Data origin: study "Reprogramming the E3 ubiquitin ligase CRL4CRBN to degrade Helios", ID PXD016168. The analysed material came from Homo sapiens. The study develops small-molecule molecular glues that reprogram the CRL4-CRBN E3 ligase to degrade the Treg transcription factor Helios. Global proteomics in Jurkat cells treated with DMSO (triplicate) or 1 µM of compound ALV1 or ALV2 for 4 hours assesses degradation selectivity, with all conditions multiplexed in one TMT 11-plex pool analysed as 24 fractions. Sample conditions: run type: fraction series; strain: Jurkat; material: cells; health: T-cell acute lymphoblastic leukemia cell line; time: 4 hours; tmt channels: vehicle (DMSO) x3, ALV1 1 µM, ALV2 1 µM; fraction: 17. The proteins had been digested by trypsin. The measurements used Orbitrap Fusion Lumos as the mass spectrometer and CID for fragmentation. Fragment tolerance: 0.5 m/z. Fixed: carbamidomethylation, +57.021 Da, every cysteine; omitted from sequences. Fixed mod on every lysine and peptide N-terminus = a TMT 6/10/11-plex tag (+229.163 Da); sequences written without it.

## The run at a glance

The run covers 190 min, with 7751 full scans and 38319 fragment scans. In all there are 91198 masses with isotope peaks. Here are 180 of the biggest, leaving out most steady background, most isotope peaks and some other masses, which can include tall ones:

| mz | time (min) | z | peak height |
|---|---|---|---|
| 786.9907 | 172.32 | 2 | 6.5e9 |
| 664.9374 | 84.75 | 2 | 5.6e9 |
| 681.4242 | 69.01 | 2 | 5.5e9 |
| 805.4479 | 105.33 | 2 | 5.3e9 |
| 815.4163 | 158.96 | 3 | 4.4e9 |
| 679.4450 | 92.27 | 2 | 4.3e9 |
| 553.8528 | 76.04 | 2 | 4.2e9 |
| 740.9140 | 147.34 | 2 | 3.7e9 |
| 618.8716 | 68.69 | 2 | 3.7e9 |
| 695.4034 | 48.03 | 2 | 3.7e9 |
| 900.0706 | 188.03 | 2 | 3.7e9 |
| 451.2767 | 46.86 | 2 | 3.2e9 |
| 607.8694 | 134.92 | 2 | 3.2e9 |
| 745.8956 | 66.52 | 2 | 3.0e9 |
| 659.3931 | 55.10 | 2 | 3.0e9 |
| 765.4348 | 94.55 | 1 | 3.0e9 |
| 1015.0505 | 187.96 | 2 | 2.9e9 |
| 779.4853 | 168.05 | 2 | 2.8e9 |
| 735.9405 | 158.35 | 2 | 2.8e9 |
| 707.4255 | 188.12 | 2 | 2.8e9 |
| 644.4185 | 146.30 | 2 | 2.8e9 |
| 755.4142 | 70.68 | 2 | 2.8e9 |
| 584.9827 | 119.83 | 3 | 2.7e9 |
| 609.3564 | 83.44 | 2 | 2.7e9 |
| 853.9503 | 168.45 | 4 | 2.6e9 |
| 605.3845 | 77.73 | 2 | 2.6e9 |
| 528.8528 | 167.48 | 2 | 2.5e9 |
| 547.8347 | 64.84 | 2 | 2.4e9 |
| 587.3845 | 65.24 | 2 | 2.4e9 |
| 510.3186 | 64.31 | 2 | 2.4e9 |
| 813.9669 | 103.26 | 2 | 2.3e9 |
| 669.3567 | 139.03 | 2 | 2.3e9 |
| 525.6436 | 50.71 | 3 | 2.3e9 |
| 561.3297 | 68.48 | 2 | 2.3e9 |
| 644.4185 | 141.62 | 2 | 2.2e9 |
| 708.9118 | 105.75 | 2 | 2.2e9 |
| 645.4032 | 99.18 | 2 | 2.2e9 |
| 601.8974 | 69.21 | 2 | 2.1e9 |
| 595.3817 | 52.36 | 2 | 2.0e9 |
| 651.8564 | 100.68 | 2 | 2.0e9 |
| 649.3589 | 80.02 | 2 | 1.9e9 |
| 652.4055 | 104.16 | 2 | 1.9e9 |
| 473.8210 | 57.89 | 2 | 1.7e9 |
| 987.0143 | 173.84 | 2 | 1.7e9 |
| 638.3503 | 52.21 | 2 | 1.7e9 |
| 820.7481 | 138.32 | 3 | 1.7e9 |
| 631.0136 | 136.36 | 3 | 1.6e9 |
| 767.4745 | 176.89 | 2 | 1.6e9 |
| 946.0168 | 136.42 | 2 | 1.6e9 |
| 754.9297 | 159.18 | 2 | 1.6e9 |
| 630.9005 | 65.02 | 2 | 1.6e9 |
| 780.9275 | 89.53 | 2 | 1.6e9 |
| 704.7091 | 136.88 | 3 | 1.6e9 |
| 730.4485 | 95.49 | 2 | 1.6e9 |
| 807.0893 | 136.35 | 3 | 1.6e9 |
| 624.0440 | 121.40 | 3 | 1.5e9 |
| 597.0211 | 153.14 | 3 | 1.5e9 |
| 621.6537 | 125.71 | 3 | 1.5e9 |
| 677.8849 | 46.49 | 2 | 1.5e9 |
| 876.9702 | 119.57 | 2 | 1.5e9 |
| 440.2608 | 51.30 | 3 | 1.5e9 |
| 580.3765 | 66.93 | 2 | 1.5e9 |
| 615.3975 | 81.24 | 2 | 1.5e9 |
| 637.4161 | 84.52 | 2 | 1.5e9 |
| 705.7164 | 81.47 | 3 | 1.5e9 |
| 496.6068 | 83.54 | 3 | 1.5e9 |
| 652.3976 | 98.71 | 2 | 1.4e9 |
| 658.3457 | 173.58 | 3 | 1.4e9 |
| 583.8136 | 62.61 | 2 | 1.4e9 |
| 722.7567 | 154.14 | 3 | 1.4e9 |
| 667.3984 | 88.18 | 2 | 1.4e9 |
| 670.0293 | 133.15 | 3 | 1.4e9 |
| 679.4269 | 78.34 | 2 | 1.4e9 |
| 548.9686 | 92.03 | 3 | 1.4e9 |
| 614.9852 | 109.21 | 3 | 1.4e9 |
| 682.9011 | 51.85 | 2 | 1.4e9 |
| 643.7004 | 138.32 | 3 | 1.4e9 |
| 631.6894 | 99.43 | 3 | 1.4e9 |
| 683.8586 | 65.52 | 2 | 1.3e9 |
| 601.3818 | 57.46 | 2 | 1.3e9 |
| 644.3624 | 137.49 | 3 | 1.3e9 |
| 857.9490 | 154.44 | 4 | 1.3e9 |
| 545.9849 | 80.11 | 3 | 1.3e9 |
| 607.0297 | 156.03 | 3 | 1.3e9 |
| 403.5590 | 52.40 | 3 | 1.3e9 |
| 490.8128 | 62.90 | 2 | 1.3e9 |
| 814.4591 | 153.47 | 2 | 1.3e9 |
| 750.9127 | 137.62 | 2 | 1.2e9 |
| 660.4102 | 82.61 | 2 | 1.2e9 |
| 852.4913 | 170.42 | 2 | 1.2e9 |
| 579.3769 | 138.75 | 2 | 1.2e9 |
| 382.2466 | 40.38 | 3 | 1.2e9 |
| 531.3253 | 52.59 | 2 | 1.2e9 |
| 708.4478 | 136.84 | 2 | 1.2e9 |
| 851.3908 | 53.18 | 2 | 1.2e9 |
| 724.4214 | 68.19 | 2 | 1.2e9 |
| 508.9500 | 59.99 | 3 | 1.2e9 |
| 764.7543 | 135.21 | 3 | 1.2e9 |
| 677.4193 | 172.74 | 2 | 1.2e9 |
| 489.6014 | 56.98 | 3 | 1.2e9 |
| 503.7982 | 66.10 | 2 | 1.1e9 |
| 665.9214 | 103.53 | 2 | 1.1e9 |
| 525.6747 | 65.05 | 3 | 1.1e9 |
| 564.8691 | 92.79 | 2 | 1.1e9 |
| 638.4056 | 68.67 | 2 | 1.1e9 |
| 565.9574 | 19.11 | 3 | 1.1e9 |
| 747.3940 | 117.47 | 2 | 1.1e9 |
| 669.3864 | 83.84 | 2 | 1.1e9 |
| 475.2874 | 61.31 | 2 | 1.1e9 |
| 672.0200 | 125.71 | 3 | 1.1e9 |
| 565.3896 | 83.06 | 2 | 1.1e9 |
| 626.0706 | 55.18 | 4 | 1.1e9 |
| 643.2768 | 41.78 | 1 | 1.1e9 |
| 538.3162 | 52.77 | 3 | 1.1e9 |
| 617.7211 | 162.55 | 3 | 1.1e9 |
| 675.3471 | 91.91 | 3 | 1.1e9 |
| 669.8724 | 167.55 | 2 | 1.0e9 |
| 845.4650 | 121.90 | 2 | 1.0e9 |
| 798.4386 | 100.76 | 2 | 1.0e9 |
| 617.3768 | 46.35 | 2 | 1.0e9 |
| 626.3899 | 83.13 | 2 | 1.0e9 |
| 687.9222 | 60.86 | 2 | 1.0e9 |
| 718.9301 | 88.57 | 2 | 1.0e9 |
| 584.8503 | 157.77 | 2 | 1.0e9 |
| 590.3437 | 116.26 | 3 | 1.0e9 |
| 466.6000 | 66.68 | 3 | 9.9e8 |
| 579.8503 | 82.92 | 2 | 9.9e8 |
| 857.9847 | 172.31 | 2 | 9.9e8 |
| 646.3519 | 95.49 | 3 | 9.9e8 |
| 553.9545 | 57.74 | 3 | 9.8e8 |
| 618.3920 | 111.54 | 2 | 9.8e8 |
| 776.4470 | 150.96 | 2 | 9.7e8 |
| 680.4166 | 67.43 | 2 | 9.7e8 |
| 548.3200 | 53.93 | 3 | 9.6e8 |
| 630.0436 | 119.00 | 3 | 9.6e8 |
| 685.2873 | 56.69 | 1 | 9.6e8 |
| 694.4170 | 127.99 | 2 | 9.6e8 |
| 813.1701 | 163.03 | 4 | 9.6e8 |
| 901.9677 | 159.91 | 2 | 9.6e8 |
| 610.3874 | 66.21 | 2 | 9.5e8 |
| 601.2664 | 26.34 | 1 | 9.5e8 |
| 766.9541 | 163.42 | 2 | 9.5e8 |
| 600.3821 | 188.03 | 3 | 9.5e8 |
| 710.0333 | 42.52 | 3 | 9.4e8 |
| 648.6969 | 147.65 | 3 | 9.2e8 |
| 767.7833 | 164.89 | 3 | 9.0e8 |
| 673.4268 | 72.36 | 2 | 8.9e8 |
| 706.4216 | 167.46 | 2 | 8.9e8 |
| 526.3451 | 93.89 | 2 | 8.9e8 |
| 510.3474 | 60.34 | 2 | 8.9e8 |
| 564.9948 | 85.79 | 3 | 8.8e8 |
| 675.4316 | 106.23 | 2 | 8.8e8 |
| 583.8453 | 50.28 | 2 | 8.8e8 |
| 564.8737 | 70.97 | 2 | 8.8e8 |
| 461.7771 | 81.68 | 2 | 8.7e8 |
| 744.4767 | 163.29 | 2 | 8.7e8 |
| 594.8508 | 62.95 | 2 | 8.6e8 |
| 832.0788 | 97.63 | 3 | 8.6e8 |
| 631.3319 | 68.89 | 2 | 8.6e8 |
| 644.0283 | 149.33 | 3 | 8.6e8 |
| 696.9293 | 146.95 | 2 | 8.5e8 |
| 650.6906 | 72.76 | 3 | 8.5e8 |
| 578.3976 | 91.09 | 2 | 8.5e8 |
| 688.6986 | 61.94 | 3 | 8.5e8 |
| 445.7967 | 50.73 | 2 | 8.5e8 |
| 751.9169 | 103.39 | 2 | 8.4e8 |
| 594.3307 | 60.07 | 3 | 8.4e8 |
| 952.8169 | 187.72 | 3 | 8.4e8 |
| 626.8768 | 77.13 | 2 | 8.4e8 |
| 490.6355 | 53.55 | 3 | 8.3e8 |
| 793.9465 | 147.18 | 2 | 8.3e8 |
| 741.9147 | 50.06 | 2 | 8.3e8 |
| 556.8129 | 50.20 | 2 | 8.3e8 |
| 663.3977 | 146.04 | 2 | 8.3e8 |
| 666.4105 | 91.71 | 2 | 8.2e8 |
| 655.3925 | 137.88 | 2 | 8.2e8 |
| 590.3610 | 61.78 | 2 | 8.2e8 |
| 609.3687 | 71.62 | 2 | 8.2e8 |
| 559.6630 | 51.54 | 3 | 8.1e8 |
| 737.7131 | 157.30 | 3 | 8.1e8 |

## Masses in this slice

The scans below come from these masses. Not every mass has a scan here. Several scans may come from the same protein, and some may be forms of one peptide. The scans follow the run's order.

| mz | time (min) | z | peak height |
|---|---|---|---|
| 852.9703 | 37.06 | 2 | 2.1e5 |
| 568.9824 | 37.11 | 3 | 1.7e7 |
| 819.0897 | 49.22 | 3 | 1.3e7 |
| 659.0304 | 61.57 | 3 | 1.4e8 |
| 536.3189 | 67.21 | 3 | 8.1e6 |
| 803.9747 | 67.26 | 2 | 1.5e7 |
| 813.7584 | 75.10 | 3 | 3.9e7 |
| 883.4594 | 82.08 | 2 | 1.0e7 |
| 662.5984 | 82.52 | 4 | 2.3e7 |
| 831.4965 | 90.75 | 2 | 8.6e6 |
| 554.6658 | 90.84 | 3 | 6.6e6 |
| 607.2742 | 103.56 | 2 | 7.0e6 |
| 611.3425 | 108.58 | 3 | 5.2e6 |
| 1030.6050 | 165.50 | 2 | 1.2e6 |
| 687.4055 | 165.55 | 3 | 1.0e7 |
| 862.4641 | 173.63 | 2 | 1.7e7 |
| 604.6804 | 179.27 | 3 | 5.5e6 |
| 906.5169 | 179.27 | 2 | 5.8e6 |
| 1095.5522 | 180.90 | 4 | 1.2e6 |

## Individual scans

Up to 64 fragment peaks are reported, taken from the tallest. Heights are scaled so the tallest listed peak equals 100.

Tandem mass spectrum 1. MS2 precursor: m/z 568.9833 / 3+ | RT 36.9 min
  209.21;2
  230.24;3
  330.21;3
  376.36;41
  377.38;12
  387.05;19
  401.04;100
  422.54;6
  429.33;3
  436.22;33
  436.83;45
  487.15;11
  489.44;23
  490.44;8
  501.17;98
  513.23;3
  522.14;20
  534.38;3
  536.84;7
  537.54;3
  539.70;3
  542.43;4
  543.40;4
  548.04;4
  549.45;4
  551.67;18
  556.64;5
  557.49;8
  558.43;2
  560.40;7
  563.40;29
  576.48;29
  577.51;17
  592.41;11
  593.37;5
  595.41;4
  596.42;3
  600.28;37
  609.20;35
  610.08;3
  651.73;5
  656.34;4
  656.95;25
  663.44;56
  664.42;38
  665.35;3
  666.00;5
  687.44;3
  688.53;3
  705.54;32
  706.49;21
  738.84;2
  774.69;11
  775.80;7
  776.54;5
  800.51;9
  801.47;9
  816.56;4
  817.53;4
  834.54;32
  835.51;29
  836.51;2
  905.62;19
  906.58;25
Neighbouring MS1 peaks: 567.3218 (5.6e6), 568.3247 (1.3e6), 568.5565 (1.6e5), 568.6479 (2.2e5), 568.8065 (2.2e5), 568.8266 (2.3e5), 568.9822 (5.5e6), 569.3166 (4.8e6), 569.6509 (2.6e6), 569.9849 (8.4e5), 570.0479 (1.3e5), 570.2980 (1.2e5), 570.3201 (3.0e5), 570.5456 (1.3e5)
Suggested sequence: GAAYAHAEESIK - near certain, 99%
Peak labels:
330.21 a2
376.36 y1
377.38 y1 13C
401.04 b6²⁺
429.33 b3
436.22 b7²⁺
489.44 y2
490.44 y2 13C
501.17 b8²⁺
522.14 y7²⁺
557.49 y8²⁺
563.40 precursor-H2O³⁺
576.48 y3
592.41 b4
593.37 b4 13C
609.20 b10²⁺
663.44 b5
705.54 y4
800.51 b6
816.56 y5-H2O
817.53 y5-NH3
834.54 y5
905.62 y6

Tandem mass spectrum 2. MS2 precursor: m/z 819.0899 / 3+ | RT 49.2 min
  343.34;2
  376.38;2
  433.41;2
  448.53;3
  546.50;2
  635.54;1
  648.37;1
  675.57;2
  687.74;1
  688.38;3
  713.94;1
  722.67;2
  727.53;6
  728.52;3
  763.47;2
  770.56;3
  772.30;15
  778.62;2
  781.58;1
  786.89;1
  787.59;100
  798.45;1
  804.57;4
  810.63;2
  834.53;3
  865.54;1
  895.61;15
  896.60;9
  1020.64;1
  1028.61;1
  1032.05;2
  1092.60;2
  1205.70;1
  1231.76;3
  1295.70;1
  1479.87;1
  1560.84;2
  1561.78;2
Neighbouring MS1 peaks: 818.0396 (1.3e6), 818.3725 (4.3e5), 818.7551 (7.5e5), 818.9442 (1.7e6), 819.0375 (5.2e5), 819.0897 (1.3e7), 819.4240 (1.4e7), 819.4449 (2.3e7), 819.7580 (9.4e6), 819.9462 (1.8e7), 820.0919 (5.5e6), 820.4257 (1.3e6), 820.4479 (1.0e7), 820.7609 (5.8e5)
Suggested sequence: NNPATPSTAM[Oxidation]GSSVPYSTAK - very likely, 90%
Peak labels:
448.53 y6²⁺
727.53 b5
728.52 b5 13C
772.30 b14-H2O²⁺
895.61 y6
896.60 y6 13C
1560.84 b14

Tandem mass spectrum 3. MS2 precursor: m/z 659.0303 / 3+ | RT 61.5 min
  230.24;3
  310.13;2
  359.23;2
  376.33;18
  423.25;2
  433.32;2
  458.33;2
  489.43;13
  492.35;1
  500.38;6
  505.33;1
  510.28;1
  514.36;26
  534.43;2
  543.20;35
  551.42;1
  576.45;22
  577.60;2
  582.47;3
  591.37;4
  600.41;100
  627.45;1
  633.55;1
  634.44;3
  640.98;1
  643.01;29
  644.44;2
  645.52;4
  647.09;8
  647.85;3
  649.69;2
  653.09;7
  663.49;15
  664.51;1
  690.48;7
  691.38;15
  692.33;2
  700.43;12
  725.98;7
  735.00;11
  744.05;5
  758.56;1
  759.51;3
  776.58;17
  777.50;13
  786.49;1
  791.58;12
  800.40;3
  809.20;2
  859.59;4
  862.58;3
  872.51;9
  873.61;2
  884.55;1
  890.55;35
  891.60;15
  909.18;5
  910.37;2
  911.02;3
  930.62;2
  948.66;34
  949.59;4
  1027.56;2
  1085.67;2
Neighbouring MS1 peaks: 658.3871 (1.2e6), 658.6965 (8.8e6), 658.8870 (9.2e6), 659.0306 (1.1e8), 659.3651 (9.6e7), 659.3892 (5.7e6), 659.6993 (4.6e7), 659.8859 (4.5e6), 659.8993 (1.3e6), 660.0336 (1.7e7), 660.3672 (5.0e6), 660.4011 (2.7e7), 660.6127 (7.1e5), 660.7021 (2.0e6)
Suggested sequence: ETTESLHGDISSLK - near certain, 99%
Peak labels:
376.33 y1
489.43 y2
514.36 b7²⁺
543.20 b8²⁺ or y8²⁺
576.45 y3
577.60 y3 13C
634.44 y10-H2O²⁺
645.52 y4-H2O
663.49 y4
664.51 y4 13C
690.48 b4
691.38 b11-H2O²⁺
700.43 b11²⁺
735.00 b12-H2O²⁺
744.05 b12²⁺
776.58 y5
791.58 b13-H2O²⁺
809.20 y13²⁺
862.58 a6
872.51 b6-H2O
890.55 b6
891.60 y6
948.66 y7
949.59 y7 13C
1027.56 b7
1085.67 y8

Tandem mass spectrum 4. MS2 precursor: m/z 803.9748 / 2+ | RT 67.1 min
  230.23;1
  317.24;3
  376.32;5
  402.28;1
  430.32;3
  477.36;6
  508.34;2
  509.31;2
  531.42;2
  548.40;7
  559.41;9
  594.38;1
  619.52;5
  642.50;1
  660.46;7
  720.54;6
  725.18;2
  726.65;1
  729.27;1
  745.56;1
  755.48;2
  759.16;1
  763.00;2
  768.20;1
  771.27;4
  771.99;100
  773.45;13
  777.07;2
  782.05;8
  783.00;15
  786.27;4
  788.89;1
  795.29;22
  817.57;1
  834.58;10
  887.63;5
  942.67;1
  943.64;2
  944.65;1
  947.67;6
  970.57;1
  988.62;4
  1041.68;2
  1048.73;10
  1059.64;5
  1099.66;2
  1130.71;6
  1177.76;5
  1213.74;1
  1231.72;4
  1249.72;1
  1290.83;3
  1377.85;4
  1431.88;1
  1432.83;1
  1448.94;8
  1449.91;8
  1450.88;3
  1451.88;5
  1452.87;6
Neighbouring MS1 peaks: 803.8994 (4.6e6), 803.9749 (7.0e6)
Suggested sequence: SLETLNTAATK - near certain, 99%
Peak labels:
317.24 b1
376.32 y1
430.32 b2
477.36 y2
548.40 y3
559.41 b3
619.52 y4
660.46 b4
720.54 y5
773.45 b5
795.29 precursor-H2O²⁺
834.58 y6
887.63 b6
947.67 y7
988.62 b7
1041.68 b8-H2O
1048.73 y8
1059.64 b8
1130.71 b9
1177.76 y9
1213.74 b10-H2O
1231.72 b10
1290.83 y10

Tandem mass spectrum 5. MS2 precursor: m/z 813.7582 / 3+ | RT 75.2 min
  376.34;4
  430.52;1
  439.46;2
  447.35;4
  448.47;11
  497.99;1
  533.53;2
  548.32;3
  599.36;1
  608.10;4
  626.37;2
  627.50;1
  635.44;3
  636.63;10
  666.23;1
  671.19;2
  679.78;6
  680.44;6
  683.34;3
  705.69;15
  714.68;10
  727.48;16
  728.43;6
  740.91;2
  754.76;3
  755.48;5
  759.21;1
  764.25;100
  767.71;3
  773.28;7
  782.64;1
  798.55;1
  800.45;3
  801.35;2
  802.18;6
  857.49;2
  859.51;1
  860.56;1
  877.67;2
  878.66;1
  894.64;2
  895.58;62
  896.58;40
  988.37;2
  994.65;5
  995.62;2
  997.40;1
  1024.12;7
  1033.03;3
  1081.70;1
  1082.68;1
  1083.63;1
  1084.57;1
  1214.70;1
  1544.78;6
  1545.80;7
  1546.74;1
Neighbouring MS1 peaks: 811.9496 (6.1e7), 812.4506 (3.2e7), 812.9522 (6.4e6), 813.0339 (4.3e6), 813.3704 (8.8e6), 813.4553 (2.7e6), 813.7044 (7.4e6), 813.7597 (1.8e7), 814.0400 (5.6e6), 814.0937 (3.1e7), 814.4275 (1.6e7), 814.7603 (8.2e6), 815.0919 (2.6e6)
Compared with scan 2, this peptide measures about 16.00 Da lighter. Shared peaks include that scan's b5, y6 and y6²⁺. Shifted by that mass: that scan's b14 to 1544.78.
Suggested sequence: NNPATPSTAMGSSVPYSTAK - near certain, 99%
Peak labels:
376.34 y1
447.35 y2
448.47 y6²⁺
548.32 y3
608.10 b10²⁺
626.37 b4
627.50 b4 13C
635.44 y4
636.63 b11²⁺
705.69 y12-H2O²⁺
714.68 y12²⁺
727.48 b5
728.43 b5 13C
798.55 y5
877.67 y6-H2O
878.66 y6-H2O 13C
895.58 y6
896.58 y6 13C
994.65 y7
1081.70 y8
1082.68 y8 13C
1083.63 b9
1214.70 b10
1544.78 b14
1545.80 b14 13C

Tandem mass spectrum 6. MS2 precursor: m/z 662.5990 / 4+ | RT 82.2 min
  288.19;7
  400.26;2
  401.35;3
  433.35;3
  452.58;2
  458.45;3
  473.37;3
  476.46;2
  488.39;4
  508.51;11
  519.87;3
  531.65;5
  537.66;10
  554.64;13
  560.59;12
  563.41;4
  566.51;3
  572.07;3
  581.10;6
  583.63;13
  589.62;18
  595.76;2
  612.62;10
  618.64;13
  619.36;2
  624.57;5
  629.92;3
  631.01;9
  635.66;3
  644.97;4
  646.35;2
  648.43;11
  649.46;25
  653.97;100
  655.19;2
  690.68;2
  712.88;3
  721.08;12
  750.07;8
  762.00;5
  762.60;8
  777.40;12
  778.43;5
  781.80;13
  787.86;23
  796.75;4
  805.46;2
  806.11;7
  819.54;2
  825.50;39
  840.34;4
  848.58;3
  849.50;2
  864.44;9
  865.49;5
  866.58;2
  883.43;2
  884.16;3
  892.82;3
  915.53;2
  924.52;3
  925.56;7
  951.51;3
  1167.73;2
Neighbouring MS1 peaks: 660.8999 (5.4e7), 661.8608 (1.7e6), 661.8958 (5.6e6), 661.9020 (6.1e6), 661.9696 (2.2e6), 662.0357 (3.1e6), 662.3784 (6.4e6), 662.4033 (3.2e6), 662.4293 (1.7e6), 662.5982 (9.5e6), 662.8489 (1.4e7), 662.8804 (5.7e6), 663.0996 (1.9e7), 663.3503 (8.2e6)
Suggested sequence: ELLTHHLSPPPASSSSECSLIR - near certain, 99%
Peak labels:
288.19 y2
401.35 y3
488.39 y4
508.51 b12³⁺
537.66 b7²⁺ or b13³⁺
648.43 y5
721.08 b18³⁺
762.00 b12²⁺
777.40 y6
778.43 y6 13C
787.86 y15²⁺
825.50 b21³⁺
864.44 y7
865.49 y7 13C
951.51 y8

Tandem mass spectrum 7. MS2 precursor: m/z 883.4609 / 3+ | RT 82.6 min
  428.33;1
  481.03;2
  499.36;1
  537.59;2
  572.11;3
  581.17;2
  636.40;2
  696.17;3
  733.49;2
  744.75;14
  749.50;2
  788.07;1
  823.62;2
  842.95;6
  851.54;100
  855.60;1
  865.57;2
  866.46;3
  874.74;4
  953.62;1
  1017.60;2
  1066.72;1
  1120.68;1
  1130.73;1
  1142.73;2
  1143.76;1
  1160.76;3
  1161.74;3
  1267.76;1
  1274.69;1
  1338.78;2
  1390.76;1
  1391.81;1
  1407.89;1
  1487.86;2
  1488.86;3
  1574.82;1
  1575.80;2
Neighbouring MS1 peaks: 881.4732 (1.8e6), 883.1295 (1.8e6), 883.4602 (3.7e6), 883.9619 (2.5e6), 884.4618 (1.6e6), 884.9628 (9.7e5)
Suggested sequence: ELLTHHLSPPPASSSSECSLIR at M+1 - toss-up, 55%
Peak labels:
481.03 b6²⁺
581.17 b8²⁺
696.17 y13²⁺
744.75 y14²⁺
823.62 b5
1160.76 b8
1161.74 b8 13C
1390.76 y13
1391.81 y13 13C
1487.86 y14
1574.82 y15

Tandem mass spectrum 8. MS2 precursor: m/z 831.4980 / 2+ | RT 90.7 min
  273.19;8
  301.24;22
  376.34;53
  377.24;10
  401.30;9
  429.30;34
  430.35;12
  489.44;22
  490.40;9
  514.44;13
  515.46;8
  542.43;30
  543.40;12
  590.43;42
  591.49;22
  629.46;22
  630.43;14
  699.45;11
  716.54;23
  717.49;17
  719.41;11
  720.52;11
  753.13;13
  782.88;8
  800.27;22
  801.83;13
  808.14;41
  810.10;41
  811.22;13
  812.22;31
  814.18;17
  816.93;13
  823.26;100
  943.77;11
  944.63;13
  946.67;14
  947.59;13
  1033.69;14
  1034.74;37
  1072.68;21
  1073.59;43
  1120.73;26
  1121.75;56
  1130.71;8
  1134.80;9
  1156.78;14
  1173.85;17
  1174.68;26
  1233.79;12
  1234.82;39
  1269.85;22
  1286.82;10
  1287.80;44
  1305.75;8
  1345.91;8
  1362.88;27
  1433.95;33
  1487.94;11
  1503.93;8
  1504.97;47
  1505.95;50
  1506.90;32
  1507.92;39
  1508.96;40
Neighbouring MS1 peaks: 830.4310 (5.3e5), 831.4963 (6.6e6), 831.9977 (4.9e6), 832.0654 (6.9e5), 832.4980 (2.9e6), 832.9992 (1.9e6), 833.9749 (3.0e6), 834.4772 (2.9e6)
Suggested sequence: AQLSSLNETIK - near certain, 99%
Peak labels:
273.19 a1
301.24 b1
376.34 y1
377.24 y1 13C
401.30 a2
429.30 b2
430.35 b2 13C
489.44 y2
490.40 y2 13C
514.44 a3
542.43 b3
543.40 b3 13C
590.43 y3
629.46 b4
699.45 b5-NH3
716.54 b5
719.41 y4
946.67 y6
1033.69 y7
1072.68 b8
1120.73 y8
1173.85 b9
1233.79 y9
1269.85 b10-NH3
1286.82 b10

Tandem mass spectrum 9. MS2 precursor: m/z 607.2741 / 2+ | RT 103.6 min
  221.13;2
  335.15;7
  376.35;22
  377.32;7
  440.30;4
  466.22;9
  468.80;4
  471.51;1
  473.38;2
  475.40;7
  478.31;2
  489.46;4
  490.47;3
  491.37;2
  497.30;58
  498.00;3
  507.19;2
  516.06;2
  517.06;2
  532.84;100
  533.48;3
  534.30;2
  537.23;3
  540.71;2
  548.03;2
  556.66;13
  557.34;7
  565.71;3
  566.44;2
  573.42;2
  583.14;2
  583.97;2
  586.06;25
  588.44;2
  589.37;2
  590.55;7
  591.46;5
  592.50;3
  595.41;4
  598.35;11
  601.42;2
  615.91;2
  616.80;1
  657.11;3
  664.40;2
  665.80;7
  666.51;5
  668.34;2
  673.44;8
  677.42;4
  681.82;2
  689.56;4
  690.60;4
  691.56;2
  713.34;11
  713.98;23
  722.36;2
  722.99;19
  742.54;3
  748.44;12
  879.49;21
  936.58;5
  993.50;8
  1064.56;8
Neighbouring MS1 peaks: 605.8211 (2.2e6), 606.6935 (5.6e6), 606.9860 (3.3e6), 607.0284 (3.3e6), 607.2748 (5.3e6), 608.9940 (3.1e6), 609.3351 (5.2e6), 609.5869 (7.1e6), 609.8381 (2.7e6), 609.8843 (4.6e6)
Suggested sequence: MGQMAMGGAM - very likely, 90%
Peak labels:
221.13 y2
335.15 y4
466.22 y5
537.23 y6
598.35 precursor-H2O²⁺
677.42 b4
748.44 b5
879.49 b6
936.58 b7
993.50 b8
1064.56 b9

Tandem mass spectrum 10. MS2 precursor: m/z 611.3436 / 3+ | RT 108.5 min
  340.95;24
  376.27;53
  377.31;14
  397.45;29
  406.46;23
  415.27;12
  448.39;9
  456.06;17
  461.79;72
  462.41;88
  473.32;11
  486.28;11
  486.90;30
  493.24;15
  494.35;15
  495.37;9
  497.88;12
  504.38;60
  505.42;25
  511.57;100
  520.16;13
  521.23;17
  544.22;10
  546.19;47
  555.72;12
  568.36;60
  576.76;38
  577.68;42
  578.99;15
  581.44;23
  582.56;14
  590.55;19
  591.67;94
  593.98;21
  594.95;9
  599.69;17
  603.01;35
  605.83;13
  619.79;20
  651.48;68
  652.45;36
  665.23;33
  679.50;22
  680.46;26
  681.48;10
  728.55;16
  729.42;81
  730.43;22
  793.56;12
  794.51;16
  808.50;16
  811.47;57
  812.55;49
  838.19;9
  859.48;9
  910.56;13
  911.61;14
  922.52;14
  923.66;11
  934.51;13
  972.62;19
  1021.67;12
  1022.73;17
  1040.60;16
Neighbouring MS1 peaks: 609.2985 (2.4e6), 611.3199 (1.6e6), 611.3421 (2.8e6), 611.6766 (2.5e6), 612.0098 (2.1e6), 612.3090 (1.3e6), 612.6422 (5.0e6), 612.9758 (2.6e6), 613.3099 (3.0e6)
Suggested sequence: VDHVIEVCFQK - near certain, 99%
Peak labels:
340.95 b4²⁺
376.27 y1
377.31 y1 13C
397.45 b5²⁺
406.46 y4²⁺
456.06 y5²⁺
461.79 b6²⁺
504.38 y2
505.42 y2 13C
511.57 b7²⁺
576.76 y7²⁺
581.44 b3
591.67 b8²⁺
651.48 y3
652.45 y3 13C
665.23 b9²⁺
680.46 b4
681.48 b4 13C
793.56 b5
811.47 y4
910.56 y5
922.52 b6
1021.67 b7

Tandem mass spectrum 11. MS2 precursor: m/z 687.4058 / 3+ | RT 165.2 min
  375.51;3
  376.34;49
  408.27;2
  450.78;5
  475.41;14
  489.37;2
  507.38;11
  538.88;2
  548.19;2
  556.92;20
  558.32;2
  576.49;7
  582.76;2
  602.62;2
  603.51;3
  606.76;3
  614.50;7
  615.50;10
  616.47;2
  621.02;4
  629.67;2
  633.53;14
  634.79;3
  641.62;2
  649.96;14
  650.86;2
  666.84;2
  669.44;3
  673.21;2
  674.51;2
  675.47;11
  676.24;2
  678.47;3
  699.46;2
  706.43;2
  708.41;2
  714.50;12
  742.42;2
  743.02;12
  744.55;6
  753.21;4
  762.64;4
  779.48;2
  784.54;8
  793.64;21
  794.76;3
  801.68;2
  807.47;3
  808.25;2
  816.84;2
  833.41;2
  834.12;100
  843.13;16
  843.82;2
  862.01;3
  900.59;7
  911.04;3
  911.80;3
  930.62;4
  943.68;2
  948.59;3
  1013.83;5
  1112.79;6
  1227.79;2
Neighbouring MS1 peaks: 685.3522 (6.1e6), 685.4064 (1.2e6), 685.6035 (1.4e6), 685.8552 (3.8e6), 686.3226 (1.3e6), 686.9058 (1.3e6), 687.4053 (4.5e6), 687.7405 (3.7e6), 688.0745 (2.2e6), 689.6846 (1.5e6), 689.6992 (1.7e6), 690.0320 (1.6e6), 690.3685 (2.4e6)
Suggested sequence: VLSASNVLVDAEGTVK - near certain, 99%
Peak labels:
376.34 y1
475.41 y2
507.38 b8²⁺
556.92 b9²⁺
576.49 y3
614.50 b10²⁺
615.50 y4-H2O
633.53 y4
649.96 b11²⁺
714.50 b12²⁺
743.02 b13²⁺
744.55 y5-H2O
762.64 y5
793.64 b14²⁺
834.12 b15-H2O²⁺
843.13 b15²⁺
900.59 b7
930.62 y7-H2O
948.59 y7
1013.83 b8
1112.79 b9
1227.79 b10

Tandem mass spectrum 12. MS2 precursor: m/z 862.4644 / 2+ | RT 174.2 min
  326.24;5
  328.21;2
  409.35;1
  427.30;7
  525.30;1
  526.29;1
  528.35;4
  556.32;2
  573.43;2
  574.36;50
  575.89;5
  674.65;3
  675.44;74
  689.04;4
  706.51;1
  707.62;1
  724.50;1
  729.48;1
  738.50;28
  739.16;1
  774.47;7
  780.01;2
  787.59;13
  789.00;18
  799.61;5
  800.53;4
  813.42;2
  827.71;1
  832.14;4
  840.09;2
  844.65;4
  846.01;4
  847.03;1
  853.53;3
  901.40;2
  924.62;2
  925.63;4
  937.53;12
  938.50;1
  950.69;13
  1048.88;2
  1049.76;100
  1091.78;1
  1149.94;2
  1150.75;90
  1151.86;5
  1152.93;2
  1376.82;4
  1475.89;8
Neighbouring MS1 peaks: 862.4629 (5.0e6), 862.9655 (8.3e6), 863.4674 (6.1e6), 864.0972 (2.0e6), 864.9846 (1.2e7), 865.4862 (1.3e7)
Suggested sequence: ETLTLYVTPEVTE - near certain, 99%
Peak labels:
573.43 b3
574.36 y5
675.44 y6
774.47 y7
787.59 b5
853.53 precursor-H2O²⁺
937.53 y8
938.50 y8 13C
950.69 b6
1049.76 b7
1150.75 b8
1151.86 b8 13C
1376.82 b10
1475.89 b11

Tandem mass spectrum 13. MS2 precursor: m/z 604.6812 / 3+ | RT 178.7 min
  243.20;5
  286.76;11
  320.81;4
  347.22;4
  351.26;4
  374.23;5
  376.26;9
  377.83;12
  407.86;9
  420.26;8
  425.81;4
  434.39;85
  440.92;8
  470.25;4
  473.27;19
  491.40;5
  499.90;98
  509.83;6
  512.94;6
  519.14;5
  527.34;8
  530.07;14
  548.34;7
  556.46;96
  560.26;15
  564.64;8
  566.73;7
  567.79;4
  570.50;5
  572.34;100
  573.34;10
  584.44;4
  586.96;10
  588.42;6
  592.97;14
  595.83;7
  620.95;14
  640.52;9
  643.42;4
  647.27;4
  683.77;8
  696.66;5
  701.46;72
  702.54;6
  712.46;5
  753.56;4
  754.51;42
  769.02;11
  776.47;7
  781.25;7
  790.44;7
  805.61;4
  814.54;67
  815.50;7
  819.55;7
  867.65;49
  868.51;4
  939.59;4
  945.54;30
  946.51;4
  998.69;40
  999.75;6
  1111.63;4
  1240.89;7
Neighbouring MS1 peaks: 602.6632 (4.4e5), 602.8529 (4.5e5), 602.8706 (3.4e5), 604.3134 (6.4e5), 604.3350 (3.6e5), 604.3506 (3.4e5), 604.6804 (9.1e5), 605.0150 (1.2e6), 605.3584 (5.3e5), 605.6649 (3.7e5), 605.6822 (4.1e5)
Suggested sequence: PSLINIMIEPQATR - near certain, 99%
Peak labels:
286.76 y5²⁺
347.22 y3
351.26 y6²⁺
377.83 b5²⁺
407.86 y7²⁺
434.39 b6²⁺
473.27 y8²⁺
499.90 b7²⁺
527.34 b3
530.07 y9²⁺
556.46 b8²⁺
572.34 y5
573.34 y5 13C
586.96 y10²⁺
620.95 b9²⁺
640.52 b4
643.42 y11²⁺
701.46 y6
702.54 y6 13C
754.51 b5
769.02 b12²⁺
814.54 y7
815.50 y7 13C
819.55 b13²⁺
867.65 b6
868.51 b6 13C
945.54 y8
946.51 y8 13C
998.69 b7
999.75 b7 13C
1111.63 b8
1240.89 b9

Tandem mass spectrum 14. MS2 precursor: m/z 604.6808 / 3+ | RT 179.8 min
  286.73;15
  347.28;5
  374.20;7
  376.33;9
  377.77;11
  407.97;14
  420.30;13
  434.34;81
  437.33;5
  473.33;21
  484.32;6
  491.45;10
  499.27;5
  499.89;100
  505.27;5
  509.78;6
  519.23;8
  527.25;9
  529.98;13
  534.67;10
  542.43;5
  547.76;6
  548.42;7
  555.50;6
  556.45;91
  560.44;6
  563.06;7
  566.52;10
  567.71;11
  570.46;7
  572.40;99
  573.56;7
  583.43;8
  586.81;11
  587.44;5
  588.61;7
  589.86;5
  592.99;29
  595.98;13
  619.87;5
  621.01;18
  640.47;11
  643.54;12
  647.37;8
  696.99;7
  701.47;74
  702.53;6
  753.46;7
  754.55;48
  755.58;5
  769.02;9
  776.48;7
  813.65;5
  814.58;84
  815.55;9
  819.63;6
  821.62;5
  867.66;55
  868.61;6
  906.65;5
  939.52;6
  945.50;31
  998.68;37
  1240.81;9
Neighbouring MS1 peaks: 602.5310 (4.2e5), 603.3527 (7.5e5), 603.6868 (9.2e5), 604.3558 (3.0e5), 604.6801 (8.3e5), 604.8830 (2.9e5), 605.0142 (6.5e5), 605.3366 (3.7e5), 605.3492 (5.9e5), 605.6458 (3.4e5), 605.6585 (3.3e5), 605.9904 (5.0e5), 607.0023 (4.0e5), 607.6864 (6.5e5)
The same precursor as scan 13. The peaks in common include that scan's y6, y7, y7²⁺, y8, y8²⁺, y9²⁺, y10²⁺ and y11²⁺.
Suggested sequence: PSLINIMIEPQATR - near certain, 99%
Peak labels:
286.73 y5²⁺
347.28 y3
377.77 b5²⁺
407.97 y7²⁺
434.34 b6²⁺
473.33 y8²⁺
499.89 b7²⁺
529.98 y9²⁺
556.45 b8²⁺
572.40 y5
573.56 y5 13C
586.81 y10²⁺
621.01 b9²⁺
640.47 b4
643.54 y11²⁺
701.47 y6
702.53 y6 13C
754.55 b5
755.58 b5 13C
769.02 b12²⁺
814.58 y7
815.55 y7 13C
819.63 b13²⁺
867.66 b6
868.61 b6 13C
945.50 y8
998.68 b7
1240.81 b9

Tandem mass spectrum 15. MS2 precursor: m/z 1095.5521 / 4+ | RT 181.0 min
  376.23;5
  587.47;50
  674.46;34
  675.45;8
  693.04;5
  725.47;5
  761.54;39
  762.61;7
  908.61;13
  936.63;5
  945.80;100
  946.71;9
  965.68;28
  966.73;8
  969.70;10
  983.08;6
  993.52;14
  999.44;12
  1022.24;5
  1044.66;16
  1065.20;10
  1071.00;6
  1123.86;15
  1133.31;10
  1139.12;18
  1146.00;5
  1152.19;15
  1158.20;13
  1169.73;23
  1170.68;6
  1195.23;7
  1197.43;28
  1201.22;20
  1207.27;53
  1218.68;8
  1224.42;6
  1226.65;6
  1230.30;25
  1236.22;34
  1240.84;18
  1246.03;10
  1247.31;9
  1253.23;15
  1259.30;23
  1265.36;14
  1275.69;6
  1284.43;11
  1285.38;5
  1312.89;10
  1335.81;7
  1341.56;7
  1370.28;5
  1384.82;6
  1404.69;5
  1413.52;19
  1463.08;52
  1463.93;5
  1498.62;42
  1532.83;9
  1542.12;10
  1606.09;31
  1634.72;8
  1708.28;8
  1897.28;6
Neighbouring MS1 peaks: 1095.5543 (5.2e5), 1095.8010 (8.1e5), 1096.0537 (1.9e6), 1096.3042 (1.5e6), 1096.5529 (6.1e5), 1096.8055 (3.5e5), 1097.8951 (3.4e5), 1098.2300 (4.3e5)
Suggested sequence: TFGGFASSSFGEQKPTGTFSSGGGSVASQGFGFSSPNK - near certain, 99%
Peak labels:
376.23 y1
587.47 y3
674.46 y4
675.45 y4 13C
693.04 y11²⁺
761.54 y5
762.61 y5 13C
908.61 y6
945.80 b14²⁺
965.68 y7
966.73 y7 13C
1044.66 b16²⁺
1123.86 b18²⁺
1169.73 y9
1170.68 y9 13C
1197.43 b19²⁺ or y23²⁺
1218.68 b10
1240.84 b20²⁺
1246.03 y24²⁺
1275.69 b11
1284.43 b21²⁺
1312.89 b22²⁺
1341.56 b23²⁺
1384.82 y11
1404.69 b12
1413.52 b25²⁺
1463.08 b26²⁺
1498.62 b27²⁺
1532.83 b13
1542.12 b28²⁺
1606.09 b29²⁺
1634.72 b30²⁺
1708.28 b31²⁺
1897.28 b35²⁺

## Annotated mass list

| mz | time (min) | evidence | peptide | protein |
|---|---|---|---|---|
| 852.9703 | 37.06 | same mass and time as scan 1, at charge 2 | GAAYAHAEESIK | HACL1 |
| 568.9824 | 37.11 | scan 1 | GAAYAHAEESIK | HACL1 |
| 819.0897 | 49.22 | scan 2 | NNPATPSTAM[Oxidation]GSSVPYSTAK | NUP214 |
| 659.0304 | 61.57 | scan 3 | ETTESLHGDISSLK | NUP214 |
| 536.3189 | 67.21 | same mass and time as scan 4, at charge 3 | SLETLNTAATK | SPG11 |
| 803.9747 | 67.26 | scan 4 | SLETLNTAATK | SPG11 |
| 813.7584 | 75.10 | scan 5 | NNPATPSTAMGSSVPYSTAK | NUP214 |
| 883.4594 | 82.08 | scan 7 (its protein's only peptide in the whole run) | ELLTHHLSPPPASSSSECSLIR at M+1 (uncertain) | GTF2H2C, if the peptide is right (rests on one peptide) |
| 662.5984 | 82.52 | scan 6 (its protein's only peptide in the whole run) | ELLTHHLSPPPASSSSECSLIR | GTF2H2C (rests on one peptide) |
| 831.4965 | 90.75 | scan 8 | AQLSSLNETIK | SPG11 |
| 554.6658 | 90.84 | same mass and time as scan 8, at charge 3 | AQLSSLNETIK | SPG11 |
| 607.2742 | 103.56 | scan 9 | MGQMAMGGAM | NONO |
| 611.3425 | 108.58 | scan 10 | VDHVIEVCFQK | CUL4A |
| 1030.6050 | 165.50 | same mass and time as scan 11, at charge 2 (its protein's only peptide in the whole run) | VLSASNVLVDAEGTVK | EIF2AK4 (rests on one peptide) |
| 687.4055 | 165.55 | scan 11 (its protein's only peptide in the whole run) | VLSASNVLVDAEGTVK | EIF2AK4 (rests on one peptide) |
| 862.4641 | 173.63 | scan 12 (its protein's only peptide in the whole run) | ETLTLYVTPEVTE | HTRA2 (rests on one peptide) |
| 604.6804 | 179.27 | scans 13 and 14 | PSLINIMIEPQATR | HACL1 |
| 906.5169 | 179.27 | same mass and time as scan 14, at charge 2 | PSLINIMIEPQATR | HACL1 |
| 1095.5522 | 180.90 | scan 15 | TFGGFASSSFGEQKPTGTFSSGGGSVASQGFGFSSPNK | NUP214 |

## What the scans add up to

- Scans 1, 13 and 14: 2 peptides of 2-hydroxyacyl-CoA lyase 1 (HACL1, Q9UJ83). These scans cover residues 223-234 and 552-565 of its 578 residues.
- Scans 2, 3, 5 and 15: 3 peptides of Nuclear pore complex protein Nup214 (NUP214, P35658). These scans cover residues 756-769, 1130-1149 and 1929-1966 of its 2090 residues.
- Scans 4 and 8: 2 peptides of Spatacsin (SPG11, Q96JI7). These scans cover residues 340-350 and 1578-1588 of its 2443 residues.